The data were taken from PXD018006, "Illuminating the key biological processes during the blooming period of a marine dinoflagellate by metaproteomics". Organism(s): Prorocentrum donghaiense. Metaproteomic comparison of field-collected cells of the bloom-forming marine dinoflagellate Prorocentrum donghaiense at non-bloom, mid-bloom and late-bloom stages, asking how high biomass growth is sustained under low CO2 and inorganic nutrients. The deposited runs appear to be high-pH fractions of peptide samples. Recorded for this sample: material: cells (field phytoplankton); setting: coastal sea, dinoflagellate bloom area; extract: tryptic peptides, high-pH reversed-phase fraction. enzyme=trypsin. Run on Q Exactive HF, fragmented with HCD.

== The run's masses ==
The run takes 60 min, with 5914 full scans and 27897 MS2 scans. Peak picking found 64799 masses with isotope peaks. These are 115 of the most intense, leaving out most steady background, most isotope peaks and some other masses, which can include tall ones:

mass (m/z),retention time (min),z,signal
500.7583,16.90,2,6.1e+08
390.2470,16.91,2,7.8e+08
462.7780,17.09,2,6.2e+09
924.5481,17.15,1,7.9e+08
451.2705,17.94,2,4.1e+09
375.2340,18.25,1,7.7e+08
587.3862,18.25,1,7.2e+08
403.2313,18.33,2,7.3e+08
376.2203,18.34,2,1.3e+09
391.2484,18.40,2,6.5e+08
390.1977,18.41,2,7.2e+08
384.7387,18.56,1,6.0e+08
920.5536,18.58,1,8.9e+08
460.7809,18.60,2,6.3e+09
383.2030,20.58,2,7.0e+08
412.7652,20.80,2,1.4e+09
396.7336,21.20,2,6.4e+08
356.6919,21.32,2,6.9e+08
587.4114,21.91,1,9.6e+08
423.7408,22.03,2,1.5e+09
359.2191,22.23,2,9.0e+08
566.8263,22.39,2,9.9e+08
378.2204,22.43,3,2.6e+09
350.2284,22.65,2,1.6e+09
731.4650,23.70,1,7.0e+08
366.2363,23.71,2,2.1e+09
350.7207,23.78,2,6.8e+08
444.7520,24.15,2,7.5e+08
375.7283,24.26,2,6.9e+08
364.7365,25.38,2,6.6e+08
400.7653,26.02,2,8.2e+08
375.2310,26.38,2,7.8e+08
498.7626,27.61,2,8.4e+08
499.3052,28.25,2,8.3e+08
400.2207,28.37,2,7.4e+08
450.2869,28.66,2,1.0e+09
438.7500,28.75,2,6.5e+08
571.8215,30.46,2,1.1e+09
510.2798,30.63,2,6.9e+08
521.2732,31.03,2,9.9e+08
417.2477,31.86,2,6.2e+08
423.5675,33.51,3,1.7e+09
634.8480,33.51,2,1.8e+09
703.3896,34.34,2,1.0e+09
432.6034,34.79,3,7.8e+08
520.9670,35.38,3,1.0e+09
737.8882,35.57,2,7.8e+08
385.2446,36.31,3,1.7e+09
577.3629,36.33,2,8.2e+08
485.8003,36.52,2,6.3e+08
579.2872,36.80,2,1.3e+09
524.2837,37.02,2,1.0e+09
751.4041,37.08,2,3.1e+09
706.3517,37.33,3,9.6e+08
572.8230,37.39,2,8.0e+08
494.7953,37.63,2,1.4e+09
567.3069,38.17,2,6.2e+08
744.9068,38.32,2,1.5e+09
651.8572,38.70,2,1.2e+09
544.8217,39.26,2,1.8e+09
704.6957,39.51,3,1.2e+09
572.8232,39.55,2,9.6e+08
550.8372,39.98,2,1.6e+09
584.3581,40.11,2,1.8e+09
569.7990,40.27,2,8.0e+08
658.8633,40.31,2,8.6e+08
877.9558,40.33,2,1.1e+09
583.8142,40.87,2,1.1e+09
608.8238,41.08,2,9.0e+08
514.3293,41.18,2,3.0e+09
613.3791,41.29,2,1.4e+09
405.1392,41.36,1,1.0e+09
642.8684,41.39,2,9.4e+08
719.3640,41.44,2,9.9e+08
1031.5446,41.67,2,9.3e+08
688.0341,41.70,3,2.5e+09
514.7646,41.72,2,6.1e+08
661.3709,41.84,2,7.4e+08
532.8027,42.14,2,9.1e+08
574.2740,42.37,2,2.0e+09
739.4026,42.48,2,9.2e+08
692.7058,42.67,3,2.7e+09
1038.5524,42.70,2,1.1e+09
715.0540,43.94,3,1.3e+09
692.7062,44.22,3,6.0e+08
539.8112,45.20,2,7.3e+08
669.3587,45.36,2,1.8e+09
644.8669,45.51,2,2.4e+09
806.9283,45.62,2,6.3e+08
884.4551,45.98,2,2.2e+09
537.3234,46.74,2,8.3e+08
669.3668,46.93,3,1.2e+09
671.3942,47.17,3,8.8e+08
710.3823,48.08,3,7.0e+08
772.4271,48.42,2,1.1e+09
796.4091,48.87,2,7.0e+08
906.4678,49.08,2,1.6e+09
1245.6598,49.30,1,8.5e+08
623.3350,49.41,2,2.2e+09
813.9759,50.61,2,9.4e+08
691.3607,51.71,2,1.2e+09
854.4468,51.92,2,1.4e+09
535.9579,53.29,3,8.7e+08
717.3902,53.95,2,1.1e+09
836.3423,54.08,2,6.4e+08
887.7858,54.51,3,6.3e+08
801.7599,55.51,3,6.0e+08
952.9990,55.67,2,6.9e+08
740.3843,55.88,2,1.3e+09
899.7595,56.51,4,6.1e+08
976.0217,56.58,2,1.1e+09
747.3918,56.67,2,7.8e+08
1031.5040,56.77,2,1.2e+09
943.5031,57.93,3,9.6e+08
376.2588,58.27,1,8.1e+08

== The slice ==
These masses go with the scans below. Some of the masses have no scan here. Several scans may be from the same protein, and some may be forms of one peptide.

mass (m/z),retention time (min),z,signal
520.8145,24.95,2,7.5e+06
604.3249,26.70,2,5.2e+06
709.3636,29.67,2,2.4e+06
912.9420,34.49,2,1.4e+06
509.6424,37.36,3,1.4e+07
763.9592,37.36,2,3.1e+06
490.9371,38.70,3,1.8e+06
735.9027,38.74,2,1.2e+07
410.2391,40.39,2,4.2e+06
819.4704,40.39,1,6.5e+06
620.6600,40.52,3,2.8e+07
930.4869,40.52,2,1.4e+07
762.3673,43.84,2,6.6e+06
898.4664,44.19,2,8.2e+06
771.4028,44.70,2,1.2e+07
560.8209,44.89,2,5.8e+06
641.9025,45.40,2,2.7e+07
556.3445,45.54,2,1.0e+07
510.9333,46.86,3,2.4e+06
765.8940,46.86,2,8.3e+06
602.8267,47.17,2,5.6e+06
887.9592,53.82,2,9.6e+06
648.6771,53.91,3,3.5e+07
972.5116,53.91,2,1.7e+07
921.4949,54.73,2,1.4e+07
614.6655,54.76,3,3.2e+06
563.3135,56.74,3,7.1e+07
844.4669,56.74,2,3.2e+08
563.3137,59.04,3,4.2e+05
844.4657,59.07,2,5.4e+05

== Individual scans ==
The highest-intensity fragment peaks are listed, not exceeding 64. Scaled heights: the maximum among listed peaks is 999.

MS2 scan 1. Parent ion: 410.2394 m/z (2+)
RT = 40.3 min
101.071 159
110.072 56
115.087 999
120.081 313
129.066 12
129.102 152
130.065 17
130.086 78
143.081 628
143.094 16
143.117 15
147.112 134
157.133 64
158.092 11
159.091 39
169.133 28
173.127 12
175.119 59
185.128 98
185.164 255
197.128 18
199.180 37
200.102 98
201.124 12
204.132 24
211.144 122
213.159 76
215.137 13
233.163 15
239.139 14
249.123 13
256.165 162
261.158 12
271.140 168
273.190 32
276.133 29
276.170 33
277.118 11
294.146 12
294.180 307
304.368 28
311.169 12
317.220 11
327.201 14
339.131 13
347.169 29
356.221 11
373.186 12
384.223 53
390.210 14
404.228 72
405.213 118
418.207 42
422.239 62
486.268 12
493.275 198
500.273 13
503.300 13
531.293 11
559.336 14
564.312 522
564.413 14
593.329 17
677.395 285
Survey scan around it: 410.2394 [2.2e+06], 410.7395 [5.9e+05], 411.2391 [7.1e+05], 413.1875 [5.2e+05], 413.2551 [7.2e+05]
Fragment ions: 147.112 y1 +K; 294.180 y2 +F; 422.239 y3 +Q; 493.275 y4 +A; 564.312 y5 +A; 677.395 y6 +L; 143.081 b1 +[Carbamyl]-V; 256.165 b2 +L; 327.201 b3 +A; 129.102 y1-H2O; 130.086 y1-NH3; 276.170 y2-H2O; 404.228 y3-H2O; 405.213 y3-NH3; 115.087 a1; 157.133 internal-LA-CO; 185.128 internal-LA; 200.102 internal-AQ; 271.140 internal-AAQ; 276.133 internal-QF; 347.169 internal-AQF; 384.223 internal-LAAQ; 418.207 internal-AAQF; 101.071 imm. Q; 120.081 imm. F
Proposed sequence: [Carbamyl]-VLAAQFK
Confidence in the match: 85%
Other contenders: none found

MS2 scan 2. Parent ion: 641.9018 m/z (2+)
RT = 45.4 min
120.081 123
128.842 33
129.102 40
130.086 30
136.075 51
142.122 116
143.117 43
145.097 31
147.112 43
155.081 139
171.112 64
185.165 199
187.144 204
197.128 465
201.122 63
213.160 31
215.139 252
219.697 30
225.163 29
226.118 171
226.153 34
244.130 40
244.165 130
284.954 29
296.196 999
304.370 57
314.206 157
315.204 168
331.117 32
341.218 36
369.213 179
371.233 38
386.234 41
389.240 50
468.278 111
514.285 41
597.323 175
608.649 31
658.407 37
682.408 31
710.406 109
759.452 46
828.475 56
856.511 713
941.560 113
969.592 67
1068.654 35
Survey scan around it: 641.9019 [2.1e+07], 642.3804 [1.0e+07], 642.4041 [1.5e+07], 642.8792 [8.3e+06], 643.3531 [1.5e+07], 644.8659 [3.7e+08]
Fragment ions: 147.112 y1 +K; 389.240 y3 +EL; 658.407 y6 +GLV; 759.452 y7 +T; 856.511 y8 +P; 969.592 y9 +I; 1068.654 y10 +V; 215.139 b2 +IT; 314.206 b3 +V; 682.408 b7; 129.102 y1-H2O; 130.086 y1-NH3; 371.233 y3-H2O; 197.128 b2-H2O; 296.196 b3-H2O; 187.144 a2; 143.117 internal-GL-CO; 171.112 internal-GL; 185.165 internal-VI-CO; 201.122 internal-TV; 213.160 internal-VI; 369.213 internal-IPTG; 468.278 internal-PTGLV; 597.323 internal-PTGLVE
Proposed sequence: ITVIPTGLVELK
Confidence in the match: 99%
Other contenders: none found

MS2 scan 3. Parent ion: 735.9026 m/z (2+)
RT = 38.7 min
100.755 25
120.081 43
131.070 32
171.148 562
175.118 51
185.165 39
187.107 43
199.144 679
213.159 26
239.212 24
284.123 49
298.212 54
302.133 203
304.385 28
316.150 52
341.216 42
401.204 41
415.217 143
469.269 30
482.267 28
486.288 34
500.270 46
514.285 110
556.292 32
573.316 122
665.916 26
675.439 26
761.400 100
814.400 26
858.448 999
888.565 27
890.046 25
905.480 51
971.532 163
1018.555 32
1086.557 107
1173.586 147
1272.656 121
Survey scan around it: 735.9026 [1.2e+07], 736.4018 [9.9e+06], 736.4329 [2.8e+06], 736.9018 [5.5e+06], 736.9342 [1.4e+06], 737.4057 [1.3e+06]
Fragment ions: 175.118 y1 +R; 573.316 y5; 761.400 y7 +ST; 858.448 y8 +P; 971.532 y9 +L; 1086.557 y10 +D; 1173.586 y11 +S; 1272.656 y12 +V; 199.144 b2 +VV; 298.212 b3 +V; 500.270 b5 +SD; 556.292 y5-NH3; 171.148 a2; 187.107 internal-VS; 284.123 internal-VSD-H2O; 302.133 internal-VSD; 316.150 internal-SDL; 401.204 internal-VVSD; 415.217 internal-VSDL
Proposed sequence: VVVSDLPSTPLGMR
Confidence in the match: 99%
Other contenders: none found

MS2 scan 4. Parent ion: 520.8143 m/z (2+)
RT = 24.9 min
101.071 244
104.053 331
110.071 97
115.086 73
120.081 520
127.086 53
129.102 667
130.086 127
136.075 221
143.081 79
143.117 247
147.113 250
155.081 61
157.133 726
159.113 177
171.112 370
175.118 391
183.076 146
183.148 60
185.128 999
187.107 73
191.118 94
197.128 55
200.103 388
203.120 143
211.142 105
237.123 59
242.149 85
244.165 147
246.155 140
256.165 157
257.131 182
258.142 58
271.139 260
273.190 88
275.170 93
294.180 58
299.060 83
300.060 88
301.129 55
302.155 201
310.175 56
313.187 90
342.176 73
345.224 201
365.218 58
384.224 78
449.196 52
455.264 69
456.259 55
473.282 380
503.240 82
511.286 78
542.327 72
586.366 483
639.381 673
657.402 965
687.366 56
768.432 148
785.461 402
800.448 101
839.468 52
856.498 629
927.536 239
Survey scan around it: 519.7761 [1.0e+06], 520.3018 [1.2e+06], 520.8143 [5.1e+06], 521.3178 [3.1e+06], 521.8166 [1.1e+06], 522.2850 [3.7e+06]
Fragment ions: 175.118 y1 +R; 246.155 y2 +A; 345.224 y3 +V; 473.282 y4 +Q; 586.366 y5 +L; 657.402 y6 +A; 785.461 y7 +Q; 856.498 y8 +A; 927.536 y9 +A; 185.128 b2 +LA; 256.165 b3 +A; 384.224 b4 +Q; 455.264 b5 +A; 456.259 y4-NH3; 768.432 y7-NH3; 839.468 y8-NH3; 157.133 a2; 115.086 internal-AA-CO; 143.081 internal-AA; 143.117 internal-VA-CO; 171.112 internal-VA; 200.103 internal-AQ; 242.149 internal-LQ; 271.139 internal-AAQ; 313.187 internal-QAL; 342.176 internal-AAQA; 101.071 imm. Q
Proposed sequence: LAAQALQVAR
Confidence in the match: 99%
Other contenders: none found

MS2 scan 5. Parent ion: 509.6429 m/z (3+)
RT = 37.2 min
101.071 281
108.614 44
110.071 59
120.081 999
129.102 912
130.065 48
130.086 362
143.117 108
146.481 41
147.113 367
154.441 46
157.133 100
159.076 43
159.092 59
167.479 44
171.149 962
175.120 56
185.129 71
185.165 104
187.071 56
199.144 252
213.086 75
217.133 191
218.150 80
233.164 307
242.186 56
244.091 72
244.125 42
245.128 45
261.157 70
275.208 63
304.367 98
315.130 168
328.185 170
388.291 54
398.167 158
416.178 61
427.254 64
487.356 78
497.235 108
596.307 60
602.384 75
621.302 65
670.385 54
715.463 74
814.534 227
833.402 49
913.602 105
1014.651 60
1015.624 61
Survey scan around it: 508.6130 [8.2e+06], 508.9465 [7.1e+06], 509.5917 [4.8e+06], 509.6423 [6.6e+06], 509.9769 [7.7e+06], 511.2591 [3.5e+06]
Fragment ions: 147.113 y1 +K; 275.208 y2 +K; 388.291 y3 +L; 487.356 y4 +V; 602.384 y5 +D; 715.463 y6 +I; 814.534 y7 +V; 913.602 y8 +V; 1014.651 y9 +T; 199.144 b2 +VV; 129.102 y1-H2O; 130.086 y1-NH3; 596.307 b6-H2O; 171.149 a2; 242.186 a3; 315.130 internal-ADQ; 328.185 internal-VID; 416.178 internal-ADQT; 427.254 internal-VVID; 101.071 imm. Q
Proposed sequence: VVADQTVVIDVLKK
Confidence in the match: 99%
Other contenders: none found

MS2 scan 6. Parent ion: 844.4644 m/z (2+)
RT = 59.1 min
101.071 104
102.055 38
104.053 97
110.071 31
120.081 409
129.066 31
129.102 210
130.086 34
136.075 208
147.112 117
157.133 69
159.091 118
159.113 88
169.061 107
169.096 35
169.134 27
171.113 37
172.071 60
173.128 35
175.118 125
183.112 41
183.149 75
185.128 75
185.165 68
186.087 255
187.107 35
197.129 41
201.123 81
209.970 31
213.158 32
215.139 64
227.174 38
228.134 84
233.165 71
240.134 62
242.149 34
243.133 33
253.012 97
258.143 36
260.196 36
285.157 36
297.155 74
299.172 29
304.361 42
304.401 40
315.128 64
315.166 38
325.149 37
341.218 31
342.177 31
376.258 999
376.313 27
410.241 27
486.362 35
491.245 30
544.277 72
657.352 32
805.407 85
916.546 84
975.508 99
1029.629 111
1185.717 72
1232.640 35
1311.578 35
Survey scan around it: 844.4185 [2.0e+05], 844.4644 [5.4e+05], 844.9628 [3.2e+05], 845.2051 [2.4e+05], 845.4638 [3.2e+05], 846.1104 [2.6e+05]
Fragment ions: 147.112 y1 +K; 260.196 y2 +I; 486.362 y4 +LL; 916.546 y8; 1029.629 y9 +I; 1185.717 y11 +GV; 186.087 b2 +GQ; 315.128 b3 +E; 129.102 y1-H2O; 130.086 y1-NH3; 169.061 b2-NH3; 101.071 imm. Q; 102.055 imm. E; 104.053 imm. M
Proposed sequence: GQESTGVIAMIDLLIK
Confidence in the match: 99%
Other contenders: none found

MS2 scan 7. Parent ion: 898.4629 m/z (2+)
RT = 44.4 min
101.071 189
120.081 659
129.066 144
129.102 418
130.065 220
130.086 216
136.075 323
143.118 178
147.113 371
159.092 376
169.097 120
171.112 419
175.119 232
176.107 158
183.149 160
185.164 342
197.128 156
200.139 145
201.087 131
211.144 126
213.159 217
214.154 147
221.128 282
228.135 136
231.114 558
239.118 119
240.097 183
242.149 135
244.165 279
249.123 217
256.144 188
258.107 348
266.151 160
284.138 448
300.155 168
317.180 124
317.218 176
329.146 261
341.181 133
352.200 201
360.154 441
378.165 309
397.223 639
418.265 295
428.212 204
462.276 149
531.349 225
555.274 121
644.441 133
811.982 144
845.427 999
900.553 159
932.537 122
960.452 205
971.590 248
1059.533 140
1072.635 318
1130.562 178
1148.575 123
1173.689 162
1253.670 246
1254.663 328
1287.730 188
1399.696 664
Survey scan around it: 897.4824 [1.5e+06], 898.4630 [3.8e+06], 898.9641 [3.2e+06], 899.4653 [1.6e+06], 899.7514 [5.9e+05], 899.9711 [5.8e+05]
Fragment ions: 147.113 y1 +K; 317.218 y3 +GI; 418.265 y4 +T; 531.349 y5 +L; 644.441 y6 +L; 900.553 y8 +QQ; 971.590 y9 +A; 1072.635 y10 +T; 1173.689 y11 +T; 1287.730 y12 +N; 249.123 b2 +FT; 378.165 b3 +E; 129.102 y1-H2O; 130.086 y1-NH3; 231.114 b2-H2O; 360.154 b3-H2O; 221.128 a2; 101.071 imm. Q; 120.081 imm. F
Proposed sequence: FTEMNTTAQQLLTGIK
Confidence in the match: 99%
Other contenders: none found

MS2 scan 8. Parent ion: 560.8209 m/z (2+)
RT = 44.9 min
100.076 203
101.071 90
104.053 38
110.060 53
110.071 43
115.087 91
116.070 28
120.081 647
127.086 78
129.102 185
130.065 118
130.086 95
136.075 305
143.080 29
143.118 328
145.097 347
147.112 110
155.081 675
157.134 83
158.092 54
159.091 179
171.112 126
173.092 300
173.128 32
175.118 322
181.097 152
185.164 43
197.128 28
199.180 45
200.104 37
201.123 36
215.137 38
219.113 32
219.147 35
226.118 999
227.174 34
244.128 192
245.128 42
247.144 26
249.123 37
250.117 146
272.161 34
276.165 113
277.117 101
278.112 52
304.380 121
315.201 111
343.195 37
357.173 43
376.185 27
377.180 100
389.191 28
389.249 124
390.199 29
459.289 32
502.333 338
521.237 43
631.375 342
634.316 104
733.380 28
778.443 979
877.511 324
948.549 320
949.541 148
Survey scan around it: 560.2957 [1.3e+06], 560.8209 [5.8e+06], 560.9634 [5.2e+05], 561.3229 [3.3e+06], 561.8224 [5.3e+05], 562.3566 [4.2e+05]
Fragment ions: 175.118 y1 +R; 276.165 y2 +T; 389.249 y3 +L; 502.333 y4 +L; 631.375 y5 +E; 778.443 y6 +F; 877.511 y7 +V; 948.549 y8 +A; 173.092 b2 +AT; 244.128 b3 +A; 343.195 b4 +V; 158.092 y1-NH3; 155.081 b2-H2O; 226.118 b3-H2O; 145.097 a2; 315.201 a4; 143.118 internal-AV-CO; 171.112 internal-AV; 197.128 internal-LT-H2O; 199.180 internal-LL-CO; 215.137 internal-LT; 219.147 internal-VF-CO; 227.174 internal-LL; 247.144 internal-VF; 249.123 internal-FE-CO; 272.161 internal-TAV; 277.117 internal-FE; 376.185 internal-VFE; 390.199 internal-FEL; 120.081 imm. F
Proposed sequence: ATAVFELLTR
Confidence in the match: 99%
Other contenders: none found

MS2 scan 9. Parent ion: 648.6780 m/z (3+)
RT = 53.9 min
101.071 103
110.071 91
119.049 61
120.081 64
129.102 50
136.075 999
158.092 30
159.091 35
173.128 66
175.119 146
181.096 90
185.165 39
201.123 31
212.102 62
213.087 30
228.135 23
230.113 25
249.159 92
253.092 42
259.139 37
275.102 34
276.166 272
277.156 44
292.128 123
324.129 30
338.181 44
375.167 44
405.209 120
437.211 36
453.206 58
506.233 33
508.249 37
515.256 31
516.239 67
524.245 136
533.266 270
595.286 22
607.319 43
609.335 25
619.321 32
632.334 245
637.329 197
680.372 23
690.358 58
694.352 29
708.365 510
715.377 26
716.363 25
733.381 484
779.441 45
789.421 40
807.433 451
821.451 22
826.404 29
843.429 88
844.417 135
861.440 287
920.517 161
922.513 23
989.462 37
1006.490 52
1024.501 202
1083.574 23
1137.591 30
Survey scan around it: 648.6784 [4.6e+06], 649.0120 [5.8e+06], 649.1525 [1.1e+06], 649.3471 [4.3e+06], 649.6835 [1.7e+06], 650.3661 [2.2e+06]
Fragment ions: 175.119 y1 +R; 276.166 y2 +T; 405.209 y3 +E; 533.266 y4 +Q; 632.334 y5 +V; 733.381 y6 +T; 861.440 y7 +Q; 1024.501 y8 +Y; 1137.591 y9 +L; 201.123 b2 +SL; 338.181 b3 +H; 453.206 b4 +D; 524.245 b5 +A; 637.329 b6 +L; 708.365 b7 +A; 807.433 b8 +V; 920.517 b9 +L; 1083.574 b10 +Y; 158.092 y1-NH3; 259.139 y2-NH3; 515.256 y4-H2O; 516.239 y4-NH3; 715.377 y6-H2O; 843.429 y7-H2O; 844.417 y7-NH3; 1006.490 y8-H2O; 506.233 b5-H2O; 619.321 b6-H2O; 690.358 b7-H2O; 789.421 b8-H2O; 173.128 a2; 609.335 a6; 680.372 a7; 779.441 a8; 212.102 internal-QT-H2O; 228.135 internal-VQ; 230.113 internal-QT; 249.159 internal-LY-CO; 253.092 internal-HD; 277.156 internal-LY; 292.128 internal-YQ; 324.129 internal-HDA; 437.211 internal-LHDA; 101.071 imm. Q; 110.071 imm. H; 136.075 imm. Y
Proposed sequence: SLHDALAVLYQTVQETR
Confidence in the match: 99%
Other contenders: none found

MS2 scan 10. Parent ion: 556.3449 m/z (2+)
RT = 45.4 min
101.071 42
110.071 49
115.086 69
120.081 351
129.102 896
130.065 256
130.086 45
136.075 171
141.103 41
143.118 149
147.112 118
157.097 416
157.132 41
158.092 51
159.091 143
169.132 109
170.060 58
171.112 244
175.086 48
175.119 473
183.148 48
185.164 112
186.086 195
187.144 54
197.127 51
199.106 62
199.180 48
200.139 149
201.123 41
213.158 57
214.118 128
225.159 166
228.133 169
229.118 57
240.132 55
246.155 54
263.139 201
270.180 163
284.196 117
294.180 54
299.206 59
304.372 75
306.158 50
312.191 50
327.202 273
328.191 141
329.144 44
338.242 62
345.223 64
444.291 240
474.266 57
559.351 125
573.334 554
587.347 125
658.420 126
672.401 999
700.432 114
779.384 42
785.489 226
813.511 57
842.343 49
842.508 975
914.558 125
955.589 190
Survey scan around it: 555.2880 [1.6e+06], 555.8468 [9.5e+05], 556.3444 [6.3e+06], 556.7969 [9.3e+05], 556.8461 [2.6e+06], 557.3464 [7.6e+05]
Fragment ions: 175.119 y1 +R; 246.155 y2 +A; 345.223 y3 +V; 444.291 y4 +V; 573.334 y5 +E; 672.401 y6 +V; 785.489 y7 +I; 842.508 y8 +G; 955.589 y9 +L; 157.097 b2 +GV; 270.180 b3 +L; 327.202 b4 +G; 158.092 y1-NH3; 328.191 y6-NH3^2; 129.102 a2; 299.206 a4; 143.118 internal-LG-CO; 171.112 internal-LG; 185.164 internal-VL-CO; 201.123 internal-VE-CO; 213.158 internal-VL; 229.118 internal-VE; 284.196 internal-LGI
Proposed sequence: GVLGIVEVVAR
Confidence in the match: 99%
Other contenders: none found

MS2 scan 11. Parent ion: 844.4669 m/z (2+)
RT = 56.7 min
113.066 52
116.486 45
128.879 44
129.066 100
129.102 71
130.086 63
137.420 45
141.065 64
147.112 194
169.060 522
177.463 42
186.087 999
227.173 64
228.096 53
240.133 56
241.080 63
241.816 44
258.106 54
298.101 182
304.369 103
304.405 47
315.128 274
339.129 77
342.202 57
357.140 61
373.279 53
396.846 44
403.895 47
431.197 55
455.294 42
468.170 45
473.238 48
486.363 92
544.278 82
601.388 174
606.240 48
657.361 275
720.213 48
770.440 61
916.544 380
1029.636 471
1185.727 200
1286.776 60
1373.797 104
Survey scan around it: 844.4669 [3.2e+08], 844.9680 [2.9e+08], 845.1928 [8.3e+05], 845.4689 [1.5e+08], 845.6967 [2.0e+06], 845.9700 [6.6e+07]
Same precursor as scan 6, but 2 min earlier. Shared peaks include that scan's b2, b3, y1, y4, y8, y9 and y11.
Fragment ions: 147.112 y1 +K; 373.279 y3 +LI; 486.363 y4 +L; 601.388 y5 +D; 916.544 y8 +AMI; 1029.636 y9 +I; 1185.727 y11 +GV; 1286.776 y12 +T; 1373.797 y13 +S; 186.087 b2 +GQ; 315.128 b3 +E; 129.102 y1-H2O; 130.086 y1-NH3; 169.060 b2-NH3; 298.101 b3-NH3; 227.173 internal-LL; 258.106 internal-QE; 342.202 internal-IDL; 431.197 internal-AMID; 473.238 internal-MIDL
Proposed sequence: GQESTGVIAMIDLLIK
Confidence in the match: 99%
Other contenders: none found

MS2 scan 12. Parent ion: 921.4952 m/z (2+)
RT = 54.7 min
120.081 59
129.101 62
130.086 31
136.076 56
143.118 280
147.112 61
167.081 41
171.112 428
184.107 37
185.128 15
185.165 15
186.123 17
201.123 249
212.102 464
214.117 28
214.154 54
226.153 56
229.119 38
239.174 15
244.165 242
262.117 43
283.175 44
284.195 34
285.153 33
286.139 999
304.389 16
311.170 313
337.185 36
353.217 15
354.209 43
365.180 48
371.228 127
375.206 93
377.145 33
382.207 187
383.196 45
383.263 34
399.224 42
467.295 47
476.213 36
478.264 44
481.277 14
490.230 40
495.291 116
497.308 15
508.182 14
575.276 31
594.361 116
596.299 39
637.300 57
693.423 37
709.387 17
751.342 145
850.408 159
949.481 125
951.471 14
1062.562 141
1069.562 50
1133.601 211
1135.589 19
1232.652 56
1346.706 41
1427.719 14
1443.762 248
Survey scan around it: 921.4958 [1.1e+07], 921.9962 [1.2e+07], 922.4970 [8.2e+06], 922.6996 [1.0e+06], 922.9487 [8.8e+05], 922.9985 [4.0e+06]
Fragment ions: 147.112 y1 +K; 244.165 y2 +P; 375.206 y3 +M; 490.230 y4 +D; 637.300 y5 +F; 751.342 y6 +N; 850.408 y7 +V; 949.481 y8 +V; 1062.562 y9 +L; 1133.601 y10 +A; 1232.652 y11 +V; 1346.706 y12 +N; 1443.762 y13 +P; 171.112 b2 +GL; 286.139 b3 +D; 399.224 b4 +I; 709.387 b7 +PNV; 129.101 y1-H2O; 130.086 y1-NH3; 226.153 y2-H2O; 478.264 b5-H2O; 143.118 a2; 371.228 a4; 184.107 internal-PN-CO; 185.128 internal-AL; 186.123 internal-NV-CO; 201.123 internal-LD-CO; 212.102 internal-PN; 214.117 internal-NV; 229.119 internal-LD; 262.117 internal-NF; 284.195 internal-VAL; 285.153 internal-NVA; 311.170 internal-PNV; 377.145 internal-NFD; 382.207 internal-PNVA; 383.263 internal-VALV; 476.213 internal-VNFD; 495.291 internal-PNVAL; 508.182 internal-NFDM; 594.361 internal-PNVALV; 120.081 imm. F
Proposed sequence: GLDIPNVALVVNFDMPK
Confidence in the match: 99%
Other contenders: none found

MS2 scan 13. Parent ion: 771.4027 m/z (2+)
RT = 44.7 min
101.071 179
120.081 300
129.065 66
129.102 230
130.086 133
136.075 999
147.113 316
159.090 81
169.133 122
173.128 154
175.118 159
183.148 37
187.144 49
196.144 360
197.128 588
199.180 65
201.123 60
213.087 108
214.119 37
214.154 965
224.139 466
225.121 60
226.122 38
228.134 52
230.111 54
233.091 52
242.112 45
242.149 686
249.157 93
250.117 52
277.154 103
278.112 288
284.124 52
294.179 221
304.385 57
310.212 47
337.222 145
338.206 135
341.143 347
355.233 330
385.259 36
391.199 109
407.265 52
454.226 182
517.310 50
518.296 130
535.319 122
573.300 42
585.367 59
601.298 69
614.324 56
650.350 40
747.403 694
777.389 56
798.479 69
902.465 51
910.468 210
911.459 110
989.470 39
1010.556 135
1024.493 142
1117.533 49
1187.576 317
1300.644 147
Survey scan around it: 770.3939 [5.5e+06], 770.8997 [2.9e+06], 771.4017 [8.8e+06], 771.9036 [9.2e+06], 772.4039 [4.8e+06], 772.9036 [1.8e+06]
Fragment ions: 147.113 y1 +K; 294.179 y2 +F; 407.265 y3 +L; 535.319 y4 +Q; 650.350 y5 +D; 747.403 y6 +P; 910.468 y7 +Y; 1187.576 y9 +YN; 1300.644 y10 +I; 242.149 b2 +QL; 355.233 b3 +I; 518.296 b4 +Y; 129.102 y1-H2O; 130.086 y1-NH3; 277.154 y2-NH3; 517.310 y4-H2O; 224.139 b2-H2O; 225.121 b2-NH3; 337.222 b3-H2O; 338.206 b3-NH3; 614.324 b5-H2O; 777.389 b6-H2O; 989.470 b8-H2O; 1117.533 b9-H2O; 101.071 a1; 214.154 a2; 213.087 internal-PD; 250.117 internal-YN-CO; 278.112 internal-YN; 341.143 internal-PDQ; 391.199 internal-IYN; 454.226 internal-PDQL; 601.298 internal-PDQLF; 120.081 imm. F; 136.075 imm. Y
Proposed sequence: QLIYNYPDQLFK
Confidence in the match: 65%
Other contenders: QLIYNYPDQIFK 35%
Mass alone cannot separate the I and L versions.

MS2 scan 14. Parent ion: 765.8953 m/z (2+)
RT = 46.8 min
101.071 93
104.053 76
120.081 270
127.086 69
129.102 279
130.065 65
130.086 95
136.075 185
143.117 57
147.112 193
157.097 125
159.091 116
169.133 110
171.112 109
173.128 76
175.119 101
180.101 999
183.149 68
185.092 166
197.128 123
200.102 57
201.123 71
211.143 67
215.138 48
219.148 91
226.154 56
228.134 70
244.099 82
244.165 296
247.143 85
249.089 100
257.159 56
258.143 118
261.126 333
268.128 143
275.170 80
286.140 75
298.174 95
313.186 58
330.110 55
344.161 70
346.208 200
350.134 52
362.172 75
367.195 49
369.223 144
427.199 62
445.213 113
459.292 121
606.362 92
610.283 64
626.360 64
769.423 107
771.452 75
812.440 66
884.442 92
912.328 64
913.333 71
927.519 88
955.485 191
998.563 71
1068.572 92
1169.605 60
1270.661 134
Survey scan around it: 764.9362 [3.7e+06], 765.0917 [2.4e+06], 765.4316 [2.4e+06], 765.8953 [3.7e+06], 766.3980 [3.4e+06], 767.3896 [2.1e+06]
Fragment ions: 147.112 y1 +K; 275.170 y2 +Q; 346.208 y3 +A; 459.292 y4 +L; 606.362 y5 +F; 769.423 y6 +Y; 884.442 y7 +D; 955.485 y8 +A; 1068.572 y9 +I; 1270.661 y11 +TT; 261.126 b2 +IM[Oxidation]; 362.172 b3 +T; 129.102 y1-H2O; 130.086 y1-NH3; 257.159 y2-H2O; 258.143 y2-NH3; 197.128 b2-CH4SO; 298.174 b3-CH4SO; 344.161 b3-H2O; 445.213 b4-H2O; 313.186 internal-LAQ; 350.134 internal-ADY; 101.071 imm. Q; 104.053 imm. M; 120.081 imm. F; 136.075 imm. Y
Proposed sequence: IM[Oxidation]TTIADYFLAQK
Confidence in the match: 99%
Other contenders: none found

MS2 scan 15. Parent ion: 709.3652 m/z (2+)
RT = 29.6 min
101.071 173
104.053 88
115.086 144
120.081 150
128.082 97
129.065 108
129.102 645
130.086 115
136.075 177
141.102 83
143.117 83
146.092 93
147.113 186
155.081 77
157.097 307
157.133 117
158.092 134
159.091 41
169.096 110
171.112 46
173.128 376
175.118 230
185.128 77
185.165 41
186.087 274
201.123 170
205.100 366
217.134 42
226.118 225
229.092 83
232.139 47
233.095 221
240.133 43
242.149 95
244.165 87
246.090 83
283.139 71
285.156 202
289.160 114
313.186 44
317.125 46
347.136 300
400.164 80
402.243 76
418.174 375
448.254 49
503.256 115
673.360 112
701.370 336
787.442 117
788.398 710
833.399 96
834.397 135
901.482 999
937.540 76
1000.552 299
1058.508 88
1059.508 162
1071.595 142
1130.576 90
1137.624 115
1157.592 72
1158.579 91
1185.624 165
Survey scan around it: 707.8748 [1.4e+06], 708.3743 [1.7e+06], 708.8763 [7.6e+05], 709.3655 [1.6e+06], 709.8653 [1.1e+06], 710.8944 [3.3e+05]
Fragment ions: 175.118 y1 +R; 232.139 y2 +G; 289.160 y3 +G; 402.243 y4 +L; 701.370 y7 +GNQ; 788.398 y8 +S; 901.482 y9 +L; 1000.552 y10 +V; 1071.595 y11 +A; 1185.624 y12 +N; 233.095 b2 +TM; 347.136 b3 +N; 418.174 b4 +A; 158.092 y1-NH3; 400.164 b4-H2O; 205.100 a2; 143.117 internal-AV-CO; 171.112 internal-AV; 173.128 internal-LS-CO; 186.087 internal-NA; 201.123 internal-LS; 242.149 internal-QL; 246.090 internal-MN; 285.156 internal-NAV; 317.125 internal-MNA; 101.071 imm. Q; 104.053 imm. M
Proposed sequence: TMNAVLSGNQLGGR
Confidence in the match: 99%
Other contenders: none found

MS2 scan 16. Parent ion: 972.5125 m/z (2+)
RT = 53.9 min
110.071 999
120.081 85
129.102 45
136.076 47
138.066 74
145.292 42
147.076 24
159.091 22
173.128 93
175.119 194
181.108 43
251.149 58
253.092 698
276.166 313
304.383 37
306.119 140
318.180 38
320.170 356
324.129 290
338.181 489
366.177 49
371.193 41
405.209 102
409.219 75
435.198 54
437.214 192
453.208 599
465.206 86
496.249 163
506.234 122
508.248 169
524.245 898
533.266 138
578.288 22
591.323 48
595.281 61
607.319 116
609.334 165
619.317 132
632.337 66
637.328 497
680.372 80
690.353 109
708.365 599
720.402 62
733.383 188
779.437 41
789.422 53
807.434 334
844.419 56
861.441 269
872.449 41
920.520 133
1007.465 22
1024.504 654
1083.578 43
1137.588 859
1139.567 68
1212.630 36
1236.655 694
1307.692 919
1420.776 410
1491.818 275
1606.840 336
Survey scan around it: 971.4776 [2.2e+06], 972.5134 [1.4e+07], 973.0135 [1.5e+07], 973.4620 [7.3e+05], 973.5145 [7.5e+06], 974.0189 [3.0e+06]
The same neutral mass as scan 9, in a different charge state and at about the same time. The peaks in common include scan 9's y2, y3, y4, y5, y6, y7, y8 and y9.
Fragment ions: 175.119 y1 +R; 276.166 y2 +T; 405.209 y3 +E; 533.266 y4 +Q; 632.337 y5 +V; 733.383 y6 +T; 861.441 y7 +Q; 1024.504 y8 +Y; 1137.588 y9 +L; 1236.655 y10 +V; 1307.692 y11 +A; 1420.776 y12 +L; 1491.818 y13 +A; 1606.840 y14 +D; 872.449 y15^2 +H; 338.181 b3 +SLH; 453.208 b4 +D; 524.245 b5 +A; 637.328 b6 +L; 708.365 b7 +A; 807.434 b8 +V; 920.520 b9 +L; 1083.578 b10 +Y; 844.419 y7-NH3; 320.170 b3-H2O; 435.198 b4-H2O; 506.234 b5-H2O; 619.317 b6-H2O; 690.353 b7-H2O; 789.422 b8-H2O; 173.128 a2; 496.249 a5; 609.334 a6; 680.372 a7; 779.437 a8; 251.149 internal-LH; 253.092 internal-HD; 324.129 internal-HDA; 366.177 internal-LHD; 371.193 internal-DALA; 437.214 internal-LHDA; 110.071 imm. H; 136.076 imm. Y
Proposed sequence: SLHDALAVLYQTVQETR
Confidence in the match: 99%
Other contenders: none found

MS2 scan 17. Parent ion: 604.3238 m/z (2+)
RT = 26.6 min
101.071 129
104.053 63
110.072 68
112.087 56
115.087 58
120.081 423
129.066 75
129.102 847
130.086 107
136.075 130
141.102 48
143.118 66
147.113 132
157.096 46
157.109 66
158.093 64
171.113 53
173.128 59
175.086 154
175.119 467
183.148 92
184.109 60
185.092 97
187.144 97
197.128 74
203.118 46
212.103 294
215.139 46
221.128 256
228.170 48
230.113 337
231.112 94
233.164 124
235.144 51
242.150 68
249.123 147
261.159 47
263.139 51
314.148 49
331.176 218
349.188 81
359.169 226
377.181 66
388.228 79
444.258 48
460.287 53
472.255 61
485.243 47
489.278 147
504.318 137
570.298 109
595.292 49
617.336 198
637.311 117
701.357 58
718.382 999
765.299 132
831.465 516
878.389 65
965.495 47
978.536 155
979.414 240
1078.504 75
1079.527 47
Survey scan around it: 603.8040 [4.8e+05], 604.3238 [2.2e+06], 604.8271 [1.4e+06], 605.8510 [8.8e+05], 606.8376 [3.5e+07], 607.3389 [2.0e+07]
Fragment ions: 175.119 y1 +R; 388.228 y3 +NV; 489.278 y4 +T; 617.336 y5 +Q; 718.382 y6 +T; 831.465 y7 +I; 978.536 y8 +F; 129.066 b2 +GA; 230.113 b3 +T; 377.181 b4 +F; 157.109 y1-H2O; 158.093 y1-NH3; 212.103 b3-H2O; 359.169 b4-H2O; 472.255 b5-H2O; 701.357 b7-H2O; 101.071 a2; 349.188 a4; 187.144 internal-IT-CO; 197.128 internal-IT-H2O; 215.139 internal-IT; 221.128 internal-TF-CO; 231.112 internal-TF-H2O; 233.164 internal-FI-CO; 249.123 internal-TF; 261.159 internal-FI; 112.087 imm. R-NH3; 120.081 imm. F
Proposed sequence: GATFITQTNVR
Confidence in the match: 99%
Other contenders: none found

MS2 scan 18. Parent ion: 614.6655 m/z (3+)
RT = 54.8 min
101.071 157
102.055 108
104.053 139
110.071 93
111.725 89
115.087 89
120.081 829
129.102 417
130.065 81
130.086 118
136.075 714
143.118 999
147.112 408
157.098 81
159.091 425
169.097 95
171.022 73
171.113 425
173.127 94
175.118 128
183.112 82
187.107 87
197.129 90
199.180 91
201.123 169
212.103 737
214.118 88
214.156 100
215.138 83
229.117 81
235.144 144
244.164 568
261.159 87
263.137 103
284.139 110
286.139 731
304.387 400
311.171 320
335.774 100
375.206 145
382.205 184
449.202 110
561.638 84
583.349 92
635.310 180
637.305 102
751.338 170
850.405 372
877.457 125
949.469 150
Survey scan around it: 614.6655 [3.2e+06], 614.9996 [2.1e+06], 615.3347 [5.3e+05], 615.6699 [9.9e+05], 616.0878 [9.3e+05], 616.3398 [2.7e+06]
Same neutral mass as scan 12, at another charge and at about the same time. The peaks in common include that scan's b3, y1, y2, y3, y5, y6, y7 and y8.
Fragment ions: 147.112 y1 +K; 244.164 y2 +P; 375.206 y3 +M; 637.305 y5 +FD; 751.338 y6 +N; 850.405 y7 +V; 949.469 y8 +V; 171.113 b2 +GL; 286.139 b3 +D; 129.102 y1-H2O; 130.086 y1-NH3; 143.118 a2; 201.123 internal-LD-CO; 212.103 internal-PN; 214.118 internal-NV; 229.117 internal-LD; 311.171 internal-PNV; 382.205 internal-PNVA; 104.053 imm. M; 120.081 imm. F
Proposed sequence: GLDIPNVALVVNFDMPK
Confidence in the match: 99%
Other contenders: none found

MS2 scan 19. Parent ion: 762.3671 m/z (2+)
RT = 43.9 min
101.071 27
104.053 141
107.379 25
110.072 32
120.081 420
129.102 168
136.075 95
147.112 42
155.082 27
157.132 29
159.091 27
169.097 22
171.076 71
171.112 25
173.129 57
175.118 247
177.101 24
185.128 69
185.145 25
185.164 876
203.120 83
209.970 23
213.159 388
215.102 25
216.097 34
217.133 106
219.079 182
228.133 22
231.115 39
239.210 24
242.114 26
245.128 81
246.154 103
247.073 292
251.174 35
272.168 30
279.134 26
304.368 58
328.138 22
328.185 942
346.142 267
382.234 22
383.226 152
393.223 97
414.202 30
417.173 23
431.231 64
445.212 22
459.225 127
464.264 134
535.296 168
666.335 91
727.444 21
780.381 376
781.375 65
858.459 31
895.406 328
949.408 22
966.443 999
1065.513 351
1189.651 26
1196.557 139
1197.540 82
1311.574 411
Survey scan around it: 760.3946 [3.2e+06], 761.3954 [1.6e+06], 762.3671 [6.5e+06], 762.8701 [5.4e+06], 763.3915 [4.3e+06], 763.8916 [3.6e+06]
Fragment ions: 175.118 y1 +R; 246.154 y2 +A; 393.223 y3 +F; 464.264 y4 +A; 535.296 y5 +A; 666.335 y6 +M; 780.381 y7 +N; 895.406 y8 +D; 966.443 y9 +A; 1065.513 y10 +V; 1196.557 y11 +M; 1311.574 y12 +D; 213.159 b2 +LV; 328.185 b3 +D; 459.225 b4 +M; 949.408 y9-NH3; 185.164 a2; 431.231 a4; 171.112 internal-VA; 203.120 internal-MV-CO; 215.102 internal-VD; 219.079 internal-DM-CO; 231.115 internal-MV; 247.073 internal-DM; 346.142 internal-VDM; 445.212 internal-VDMV; 104.053 imm. M; 120.081 imm. F
Proposed sequence: LVDMVADNMAAFAR
Confidence in the match: 99%
Other contenders: none found

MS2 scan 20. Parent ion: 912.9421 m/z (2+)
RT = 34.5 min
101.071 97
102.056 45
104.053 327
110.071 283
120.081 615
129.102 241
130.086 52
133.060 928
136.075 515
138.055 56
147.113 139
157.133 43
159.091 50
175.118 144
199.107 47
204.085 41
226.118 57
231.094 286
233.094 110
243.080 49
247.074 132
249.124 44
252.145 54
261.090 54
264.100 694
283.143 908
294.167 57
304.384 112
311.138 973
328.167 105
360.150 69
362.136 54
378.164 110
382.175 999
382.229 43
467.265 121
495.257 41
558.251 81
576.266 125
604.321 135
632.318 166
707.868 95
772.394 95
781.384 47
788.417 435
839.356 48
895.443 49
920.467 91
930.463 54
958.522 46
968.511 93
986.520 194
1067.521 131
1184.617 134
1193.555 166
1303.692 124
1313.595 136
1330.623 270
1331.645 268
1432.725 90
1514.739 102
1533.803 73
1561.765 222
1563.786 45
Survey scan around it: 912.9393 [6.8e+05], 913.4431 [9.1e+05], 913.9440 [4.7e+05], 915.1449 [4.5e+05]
Fragment ions: 133.060 y1 +N; 264.100 y2 +M; 839.356 y7; 1193.555 y10 +RPT; 1330.623 y11 +H; 1514.739 y13 +AI; 311.138 b2 +FY; 382.175 b3 +A; 495.257 b4 +I; 632.318 b5 +H; 788.417 b6 +R; 986.520 b8 +PT; 1184.617 b10 +PT; 1432.725 b12 +FT; 1561.765 b13 +E; 781.384 b13^2; 247.074 y2-NH3; 1313.595 y11-NH3; 968.511 b8-H2O; 707.868 b12-H2O^2; 772.394 b13-H2O^2; 283.143 a2; 467.265 a4; 604.321 a5; 958.522 a8; 199.107 internal-PT; 233.094 internal-EM-CO; 243.080 internal-EM-H2O; 249.124 internal-TF; 261.090 internal-EM; 294.167 internal-HR; 362.136 internal-TEM; 378.164 internal-FTE; 576.266 internal-PTFTE; 102.056 imm. E; 104.053 imm. M; 110.071 imm. H; 120.081 imm. F; 136.075 imm. Y
Proposed sequence: FYAIHRPTPTFTEMN
Confidence in the match: 99%
Other contenders: none found

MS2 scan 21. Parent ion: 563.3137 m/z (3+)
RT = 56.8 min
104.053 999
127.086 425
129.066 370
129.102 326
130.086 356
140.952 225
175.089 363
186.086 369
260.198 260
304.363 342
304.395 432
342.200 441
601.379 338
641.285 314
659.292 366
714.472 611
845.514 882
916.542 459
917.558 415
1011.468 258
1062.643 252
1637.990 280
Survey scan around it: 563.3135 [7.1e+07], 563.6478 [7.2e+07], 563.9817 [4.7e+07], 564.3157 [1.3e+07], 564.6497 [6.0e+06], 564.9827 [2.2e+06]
The same neutral mass as scan 11, in a different charge state and at about the same time. The peaks in common include that scan's b2, y5 and y8.
Fragment ions: 260.198 y2 +IK; 601.379 y5 +DLL; 714.472 y6 +I; 845.514 y7 +M; 916.542 y8 +A; 186.086 b2 +GQ; 659.292 b7; 129.102 y1-H2O; 130.086 y1-NH3; 641.285 b7-H2O; 342.200 internal-IDL; 104.053 imm. M
Proposed sequence: GQESTGVIAMIDLLIK
Confidence in the match: 90%
Other contenders: none found

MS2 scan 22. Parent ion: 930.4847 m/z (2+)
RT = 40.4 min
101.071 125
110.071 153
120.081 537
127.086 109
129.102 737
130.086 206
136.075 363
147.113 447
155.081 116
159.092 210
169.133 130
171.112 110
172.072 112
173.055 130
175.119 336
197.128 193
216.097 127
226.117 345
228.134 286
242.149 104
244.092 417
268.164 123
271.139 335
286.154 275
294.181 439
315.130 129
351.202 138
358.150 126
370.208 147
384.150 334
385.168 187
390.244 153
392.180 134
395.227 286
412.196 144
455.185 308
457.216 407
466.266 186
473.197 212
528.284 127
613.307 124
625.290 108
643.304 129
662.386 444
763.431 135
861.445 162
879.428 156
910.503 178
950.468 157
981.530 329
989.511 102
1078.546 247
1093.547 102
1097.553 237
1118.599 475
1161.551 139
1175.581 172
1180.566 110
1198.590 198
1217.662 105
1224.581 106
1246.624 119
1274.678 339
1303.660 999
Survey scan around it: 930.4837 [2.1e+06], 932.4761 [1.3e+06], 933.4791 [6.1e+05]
Fragment ions: 175.119 y1 +R; 173.055 b2 +DG; 244.092 b3 +A; 315.130 b4 +A; 473.197 b6 +SA; 643.304 b8 +LG; 879.428 b10 +VH; 950.468 b11 +A; 1198.590 b13 +FT; 384.150 b5-H2O; 455.185 b6-H2O; 625.290 b8-H2O; 1180.566 b13-H2O; 216.097 a3; 242.149 internal-ALG; 268.164 internal-PVA; 457.216 internal-HAFT; 110.071 imm. H; 120.081 imm. F
Proposed sequence: DGAASALGVHAFTPVAAFR via the M+2 peak
Confidence in the match: 99%
Other contenders: none found

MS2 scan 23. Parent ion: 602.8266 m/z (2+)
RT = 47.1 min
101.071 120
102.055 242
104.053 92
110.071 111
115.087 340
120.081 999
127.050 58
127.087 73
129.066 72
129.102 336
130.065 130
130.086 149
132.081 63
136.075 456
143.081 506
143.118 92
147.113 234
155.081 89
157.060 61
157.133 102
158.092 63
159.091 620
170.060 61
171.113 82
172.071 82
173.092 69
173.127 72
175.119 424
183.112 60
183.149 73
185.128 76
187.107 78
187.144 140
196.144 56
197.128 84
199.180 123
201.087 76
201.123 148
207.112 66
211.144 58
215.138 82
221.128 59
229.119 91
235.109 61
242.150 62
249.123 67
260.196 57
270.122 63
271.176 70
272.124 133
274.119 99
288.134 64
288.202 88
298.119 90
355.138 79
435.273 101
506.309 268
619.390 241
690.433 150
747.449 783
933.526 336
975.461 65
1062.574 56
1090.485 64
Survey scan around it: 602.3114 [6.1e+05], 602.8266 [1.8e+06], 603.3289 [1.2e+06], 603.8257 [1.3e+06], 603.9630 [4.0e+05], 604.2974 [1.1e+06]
Fragment ions: 175.119 y1 +R; 288.202 y2 +I; 435.273 y3 +F; 506.309 y4 +A; 619.390 y5 +I; 690.433 y6 +A; 747.449 y7 +G; 933.526 y8 +W; 1062.574 y9 +E; 143.081 b2 +AA; 272.124 b3 +E; 158.092 y1-NH3; 271.176 y2-NH3; 115.087 a2; 101.071 internal-GA-CO; 129.066 internal-GA; 157.133 internal-AI-CO; 173.092 internal-AE-CO; 185.128 internal-AI; 201.087 internal-AE; 242.150 internal-GAI; 102.055 imm. E; 120.081 imm. F; 159.091 imm. W
Proposed sequence: AAEWGAIAFIR
Confidence in the match: 99%
Other contenders: none found

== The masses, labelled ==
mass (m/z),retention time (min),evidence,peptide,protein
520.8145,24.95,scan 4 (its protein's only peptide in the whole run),LAAQALQVAR,Methionine aminopeptidase (A0ABN9S3J4) (rests on one peptide)
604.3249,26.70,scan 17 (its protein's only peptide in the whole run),GATFITQTNVR,Dynein heavy chain (A0ABN9UAI4) (rests on one peptide)
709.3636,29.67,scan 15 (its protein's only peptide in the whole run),TMNAVLSGNQLGGR,Zinc finger LSD1-type domain-containing protein (A0ABN9RFK8) (rests on one peptide)
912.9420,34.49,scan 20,FYAIHRPTPTFTEMN,ATP synthase subunit beta (A0ABN9W8K3)
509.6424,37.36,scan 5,VVADQTVVIDVLKK,Uncharacterized protein (A0ABN9VT98)
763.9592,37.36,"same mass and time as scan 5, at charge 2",VVADQTVVIDVLKK,Uncharacterized protein (A0ABN9VT98)
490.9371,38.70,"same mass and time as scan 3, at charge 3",VVVSDLPSTPLGMR,Phosphoglycerate dehydrogenase (A0ABN9VZZ8)
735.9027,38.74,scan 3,VVVSDLPSTPLGMR,Phosphoglycerate dehydrogenase (A0ABN9VZZ8)
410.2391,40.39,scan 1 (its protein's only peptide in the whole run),[Carbamyl]-VLAAQFK,fructose-bisphosphate aldolase (A0ABN9QKV9) (rests on one peptide)
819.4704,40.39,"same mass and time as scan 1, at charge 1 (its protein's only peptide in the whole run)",[Carbamyl]-VLAAQFK,fructose-bisphosphate aldolase (A0ABN9QKV9) (rests on one peptide)
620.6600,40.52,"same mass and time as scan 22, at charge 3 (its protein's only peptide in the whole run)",DGAASALGVHAFTPVAAFR via the M+2 peak,SPX domain-containing protein (A0ABN9V3X8) (rests on one peptide)
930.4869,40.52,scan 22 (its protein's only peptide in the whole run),DGAASALGVHAFTPVAAFR via the M+2 peak,SPX domain-containing protein (A0ABN9V3X8) (rests on one peptide)
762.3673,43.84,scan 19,LVDMVADNMAAFAR,Phosphoglycerate dehydrogenase (A0ABN9VZZ8)
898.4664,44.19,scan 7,FTEMNTTAQQLLTGIK,ATP synthase subunit beta (A0ABN9W8K3)
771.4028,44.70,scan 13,QLIYNYPDQLFK (I or L uncertain),CCT-beta (A0ABN9RBZ9)
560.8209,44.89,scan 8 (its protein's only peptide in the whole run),ATAVFELLTR,Inositol-pentakisphosphate 2-kinase (A0ABN9RKJ5) (rests on one peptide)
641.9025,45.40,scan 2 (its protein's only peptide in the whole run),ITVIPTGLVELK,Uncharacterized protein (A0ABN9VFL5) (rests on one peptide)
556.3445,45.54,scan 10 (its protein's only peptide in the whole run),GVLGIVEVVAR,RRM domain-containing protein (A0ABN9RFN8) (rests on one peptide)
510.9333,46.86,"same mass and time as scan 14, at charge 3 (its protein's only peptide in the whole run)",IM[Oxidation]TTIADYFLAQK,Uncharacterized protein (A0ABN9RUR7) (rests on one peptide)
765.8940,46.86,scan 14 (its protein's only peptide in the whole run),IM[Oxidation]TTIADYFLAQK,Uncharacterized protein (A0ABN9RUR7) (rests on one peptide)
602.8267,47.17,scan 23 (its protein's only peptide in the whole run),AAEWGAIAFIR,PPPDE domain-containing protein (A0ABN9S130) (rests on one peptide)
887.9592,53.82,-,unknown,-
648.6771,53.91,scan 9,SLHDALAVLYQTVQETR,CCT-beta (A0ABN9RBZ9)
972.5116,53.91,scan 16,SLHDALAVLYQTVQETR,CCT-beta (A0ABN9RBZ9)
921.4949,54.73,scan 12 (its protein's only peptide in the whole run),GLDIPNVALVVNFDMPK,RNA helicase (A0ABN9U1S2) (rests on one peptide)
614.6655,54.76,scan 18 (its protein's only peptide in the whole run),GLDIPNVALVVNFDMPK,RNA helicase (A0ABN9U1S2) (rests on one peptide)
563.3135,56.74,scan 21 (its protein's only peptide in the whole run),GQESTGVIAMIDLLIK,Uncharacterized protein (A0ABN9WDR3) (rests on one peptide)
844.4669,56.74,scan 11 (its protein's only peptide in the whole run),GQESTGVIAMIDLLIK,Uncharacterized protein (A0ABN9WDR3) (rests on one peptide)
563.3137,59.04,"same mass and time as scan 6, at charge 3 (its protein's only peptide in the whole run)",GQESTGVIAMIDLLIK,Uncharacterized protein (A0ABN9WDR3) (rests on one peptide)
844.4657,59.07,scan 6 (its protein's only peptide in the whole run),GQESTGVIAMIDLLIK,Uncharacterized protein (A0ABN9WDR3) (rests on one peptide)

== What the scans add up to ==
- Scans 3 and 19: 2 peptides of Phosphoglycerate dehydrogenase (PCOR1329_LOCUS62763, A0ABN9VZZ8, Prorocentrum cordatum). These scans cover residues 194-207 and 328-341 of its 710 residues.
- Scans 7 and 20: 2 peptides of ATP synthase subunit beta (PCOR1329_LOCUS64406, A0ABN9W8K3, Prorocentrum cordatum). These scans cover residues 181-206 of its 548 residues.
- Scans 9, 13 and 16: 2 peptides of CCT-beta (PCOR1329_LOCUS18921, A0ABN9RBZ9, Prorocentrum cordatum). These scans cover residues 297-308 and 392-408 of its 1361 residues.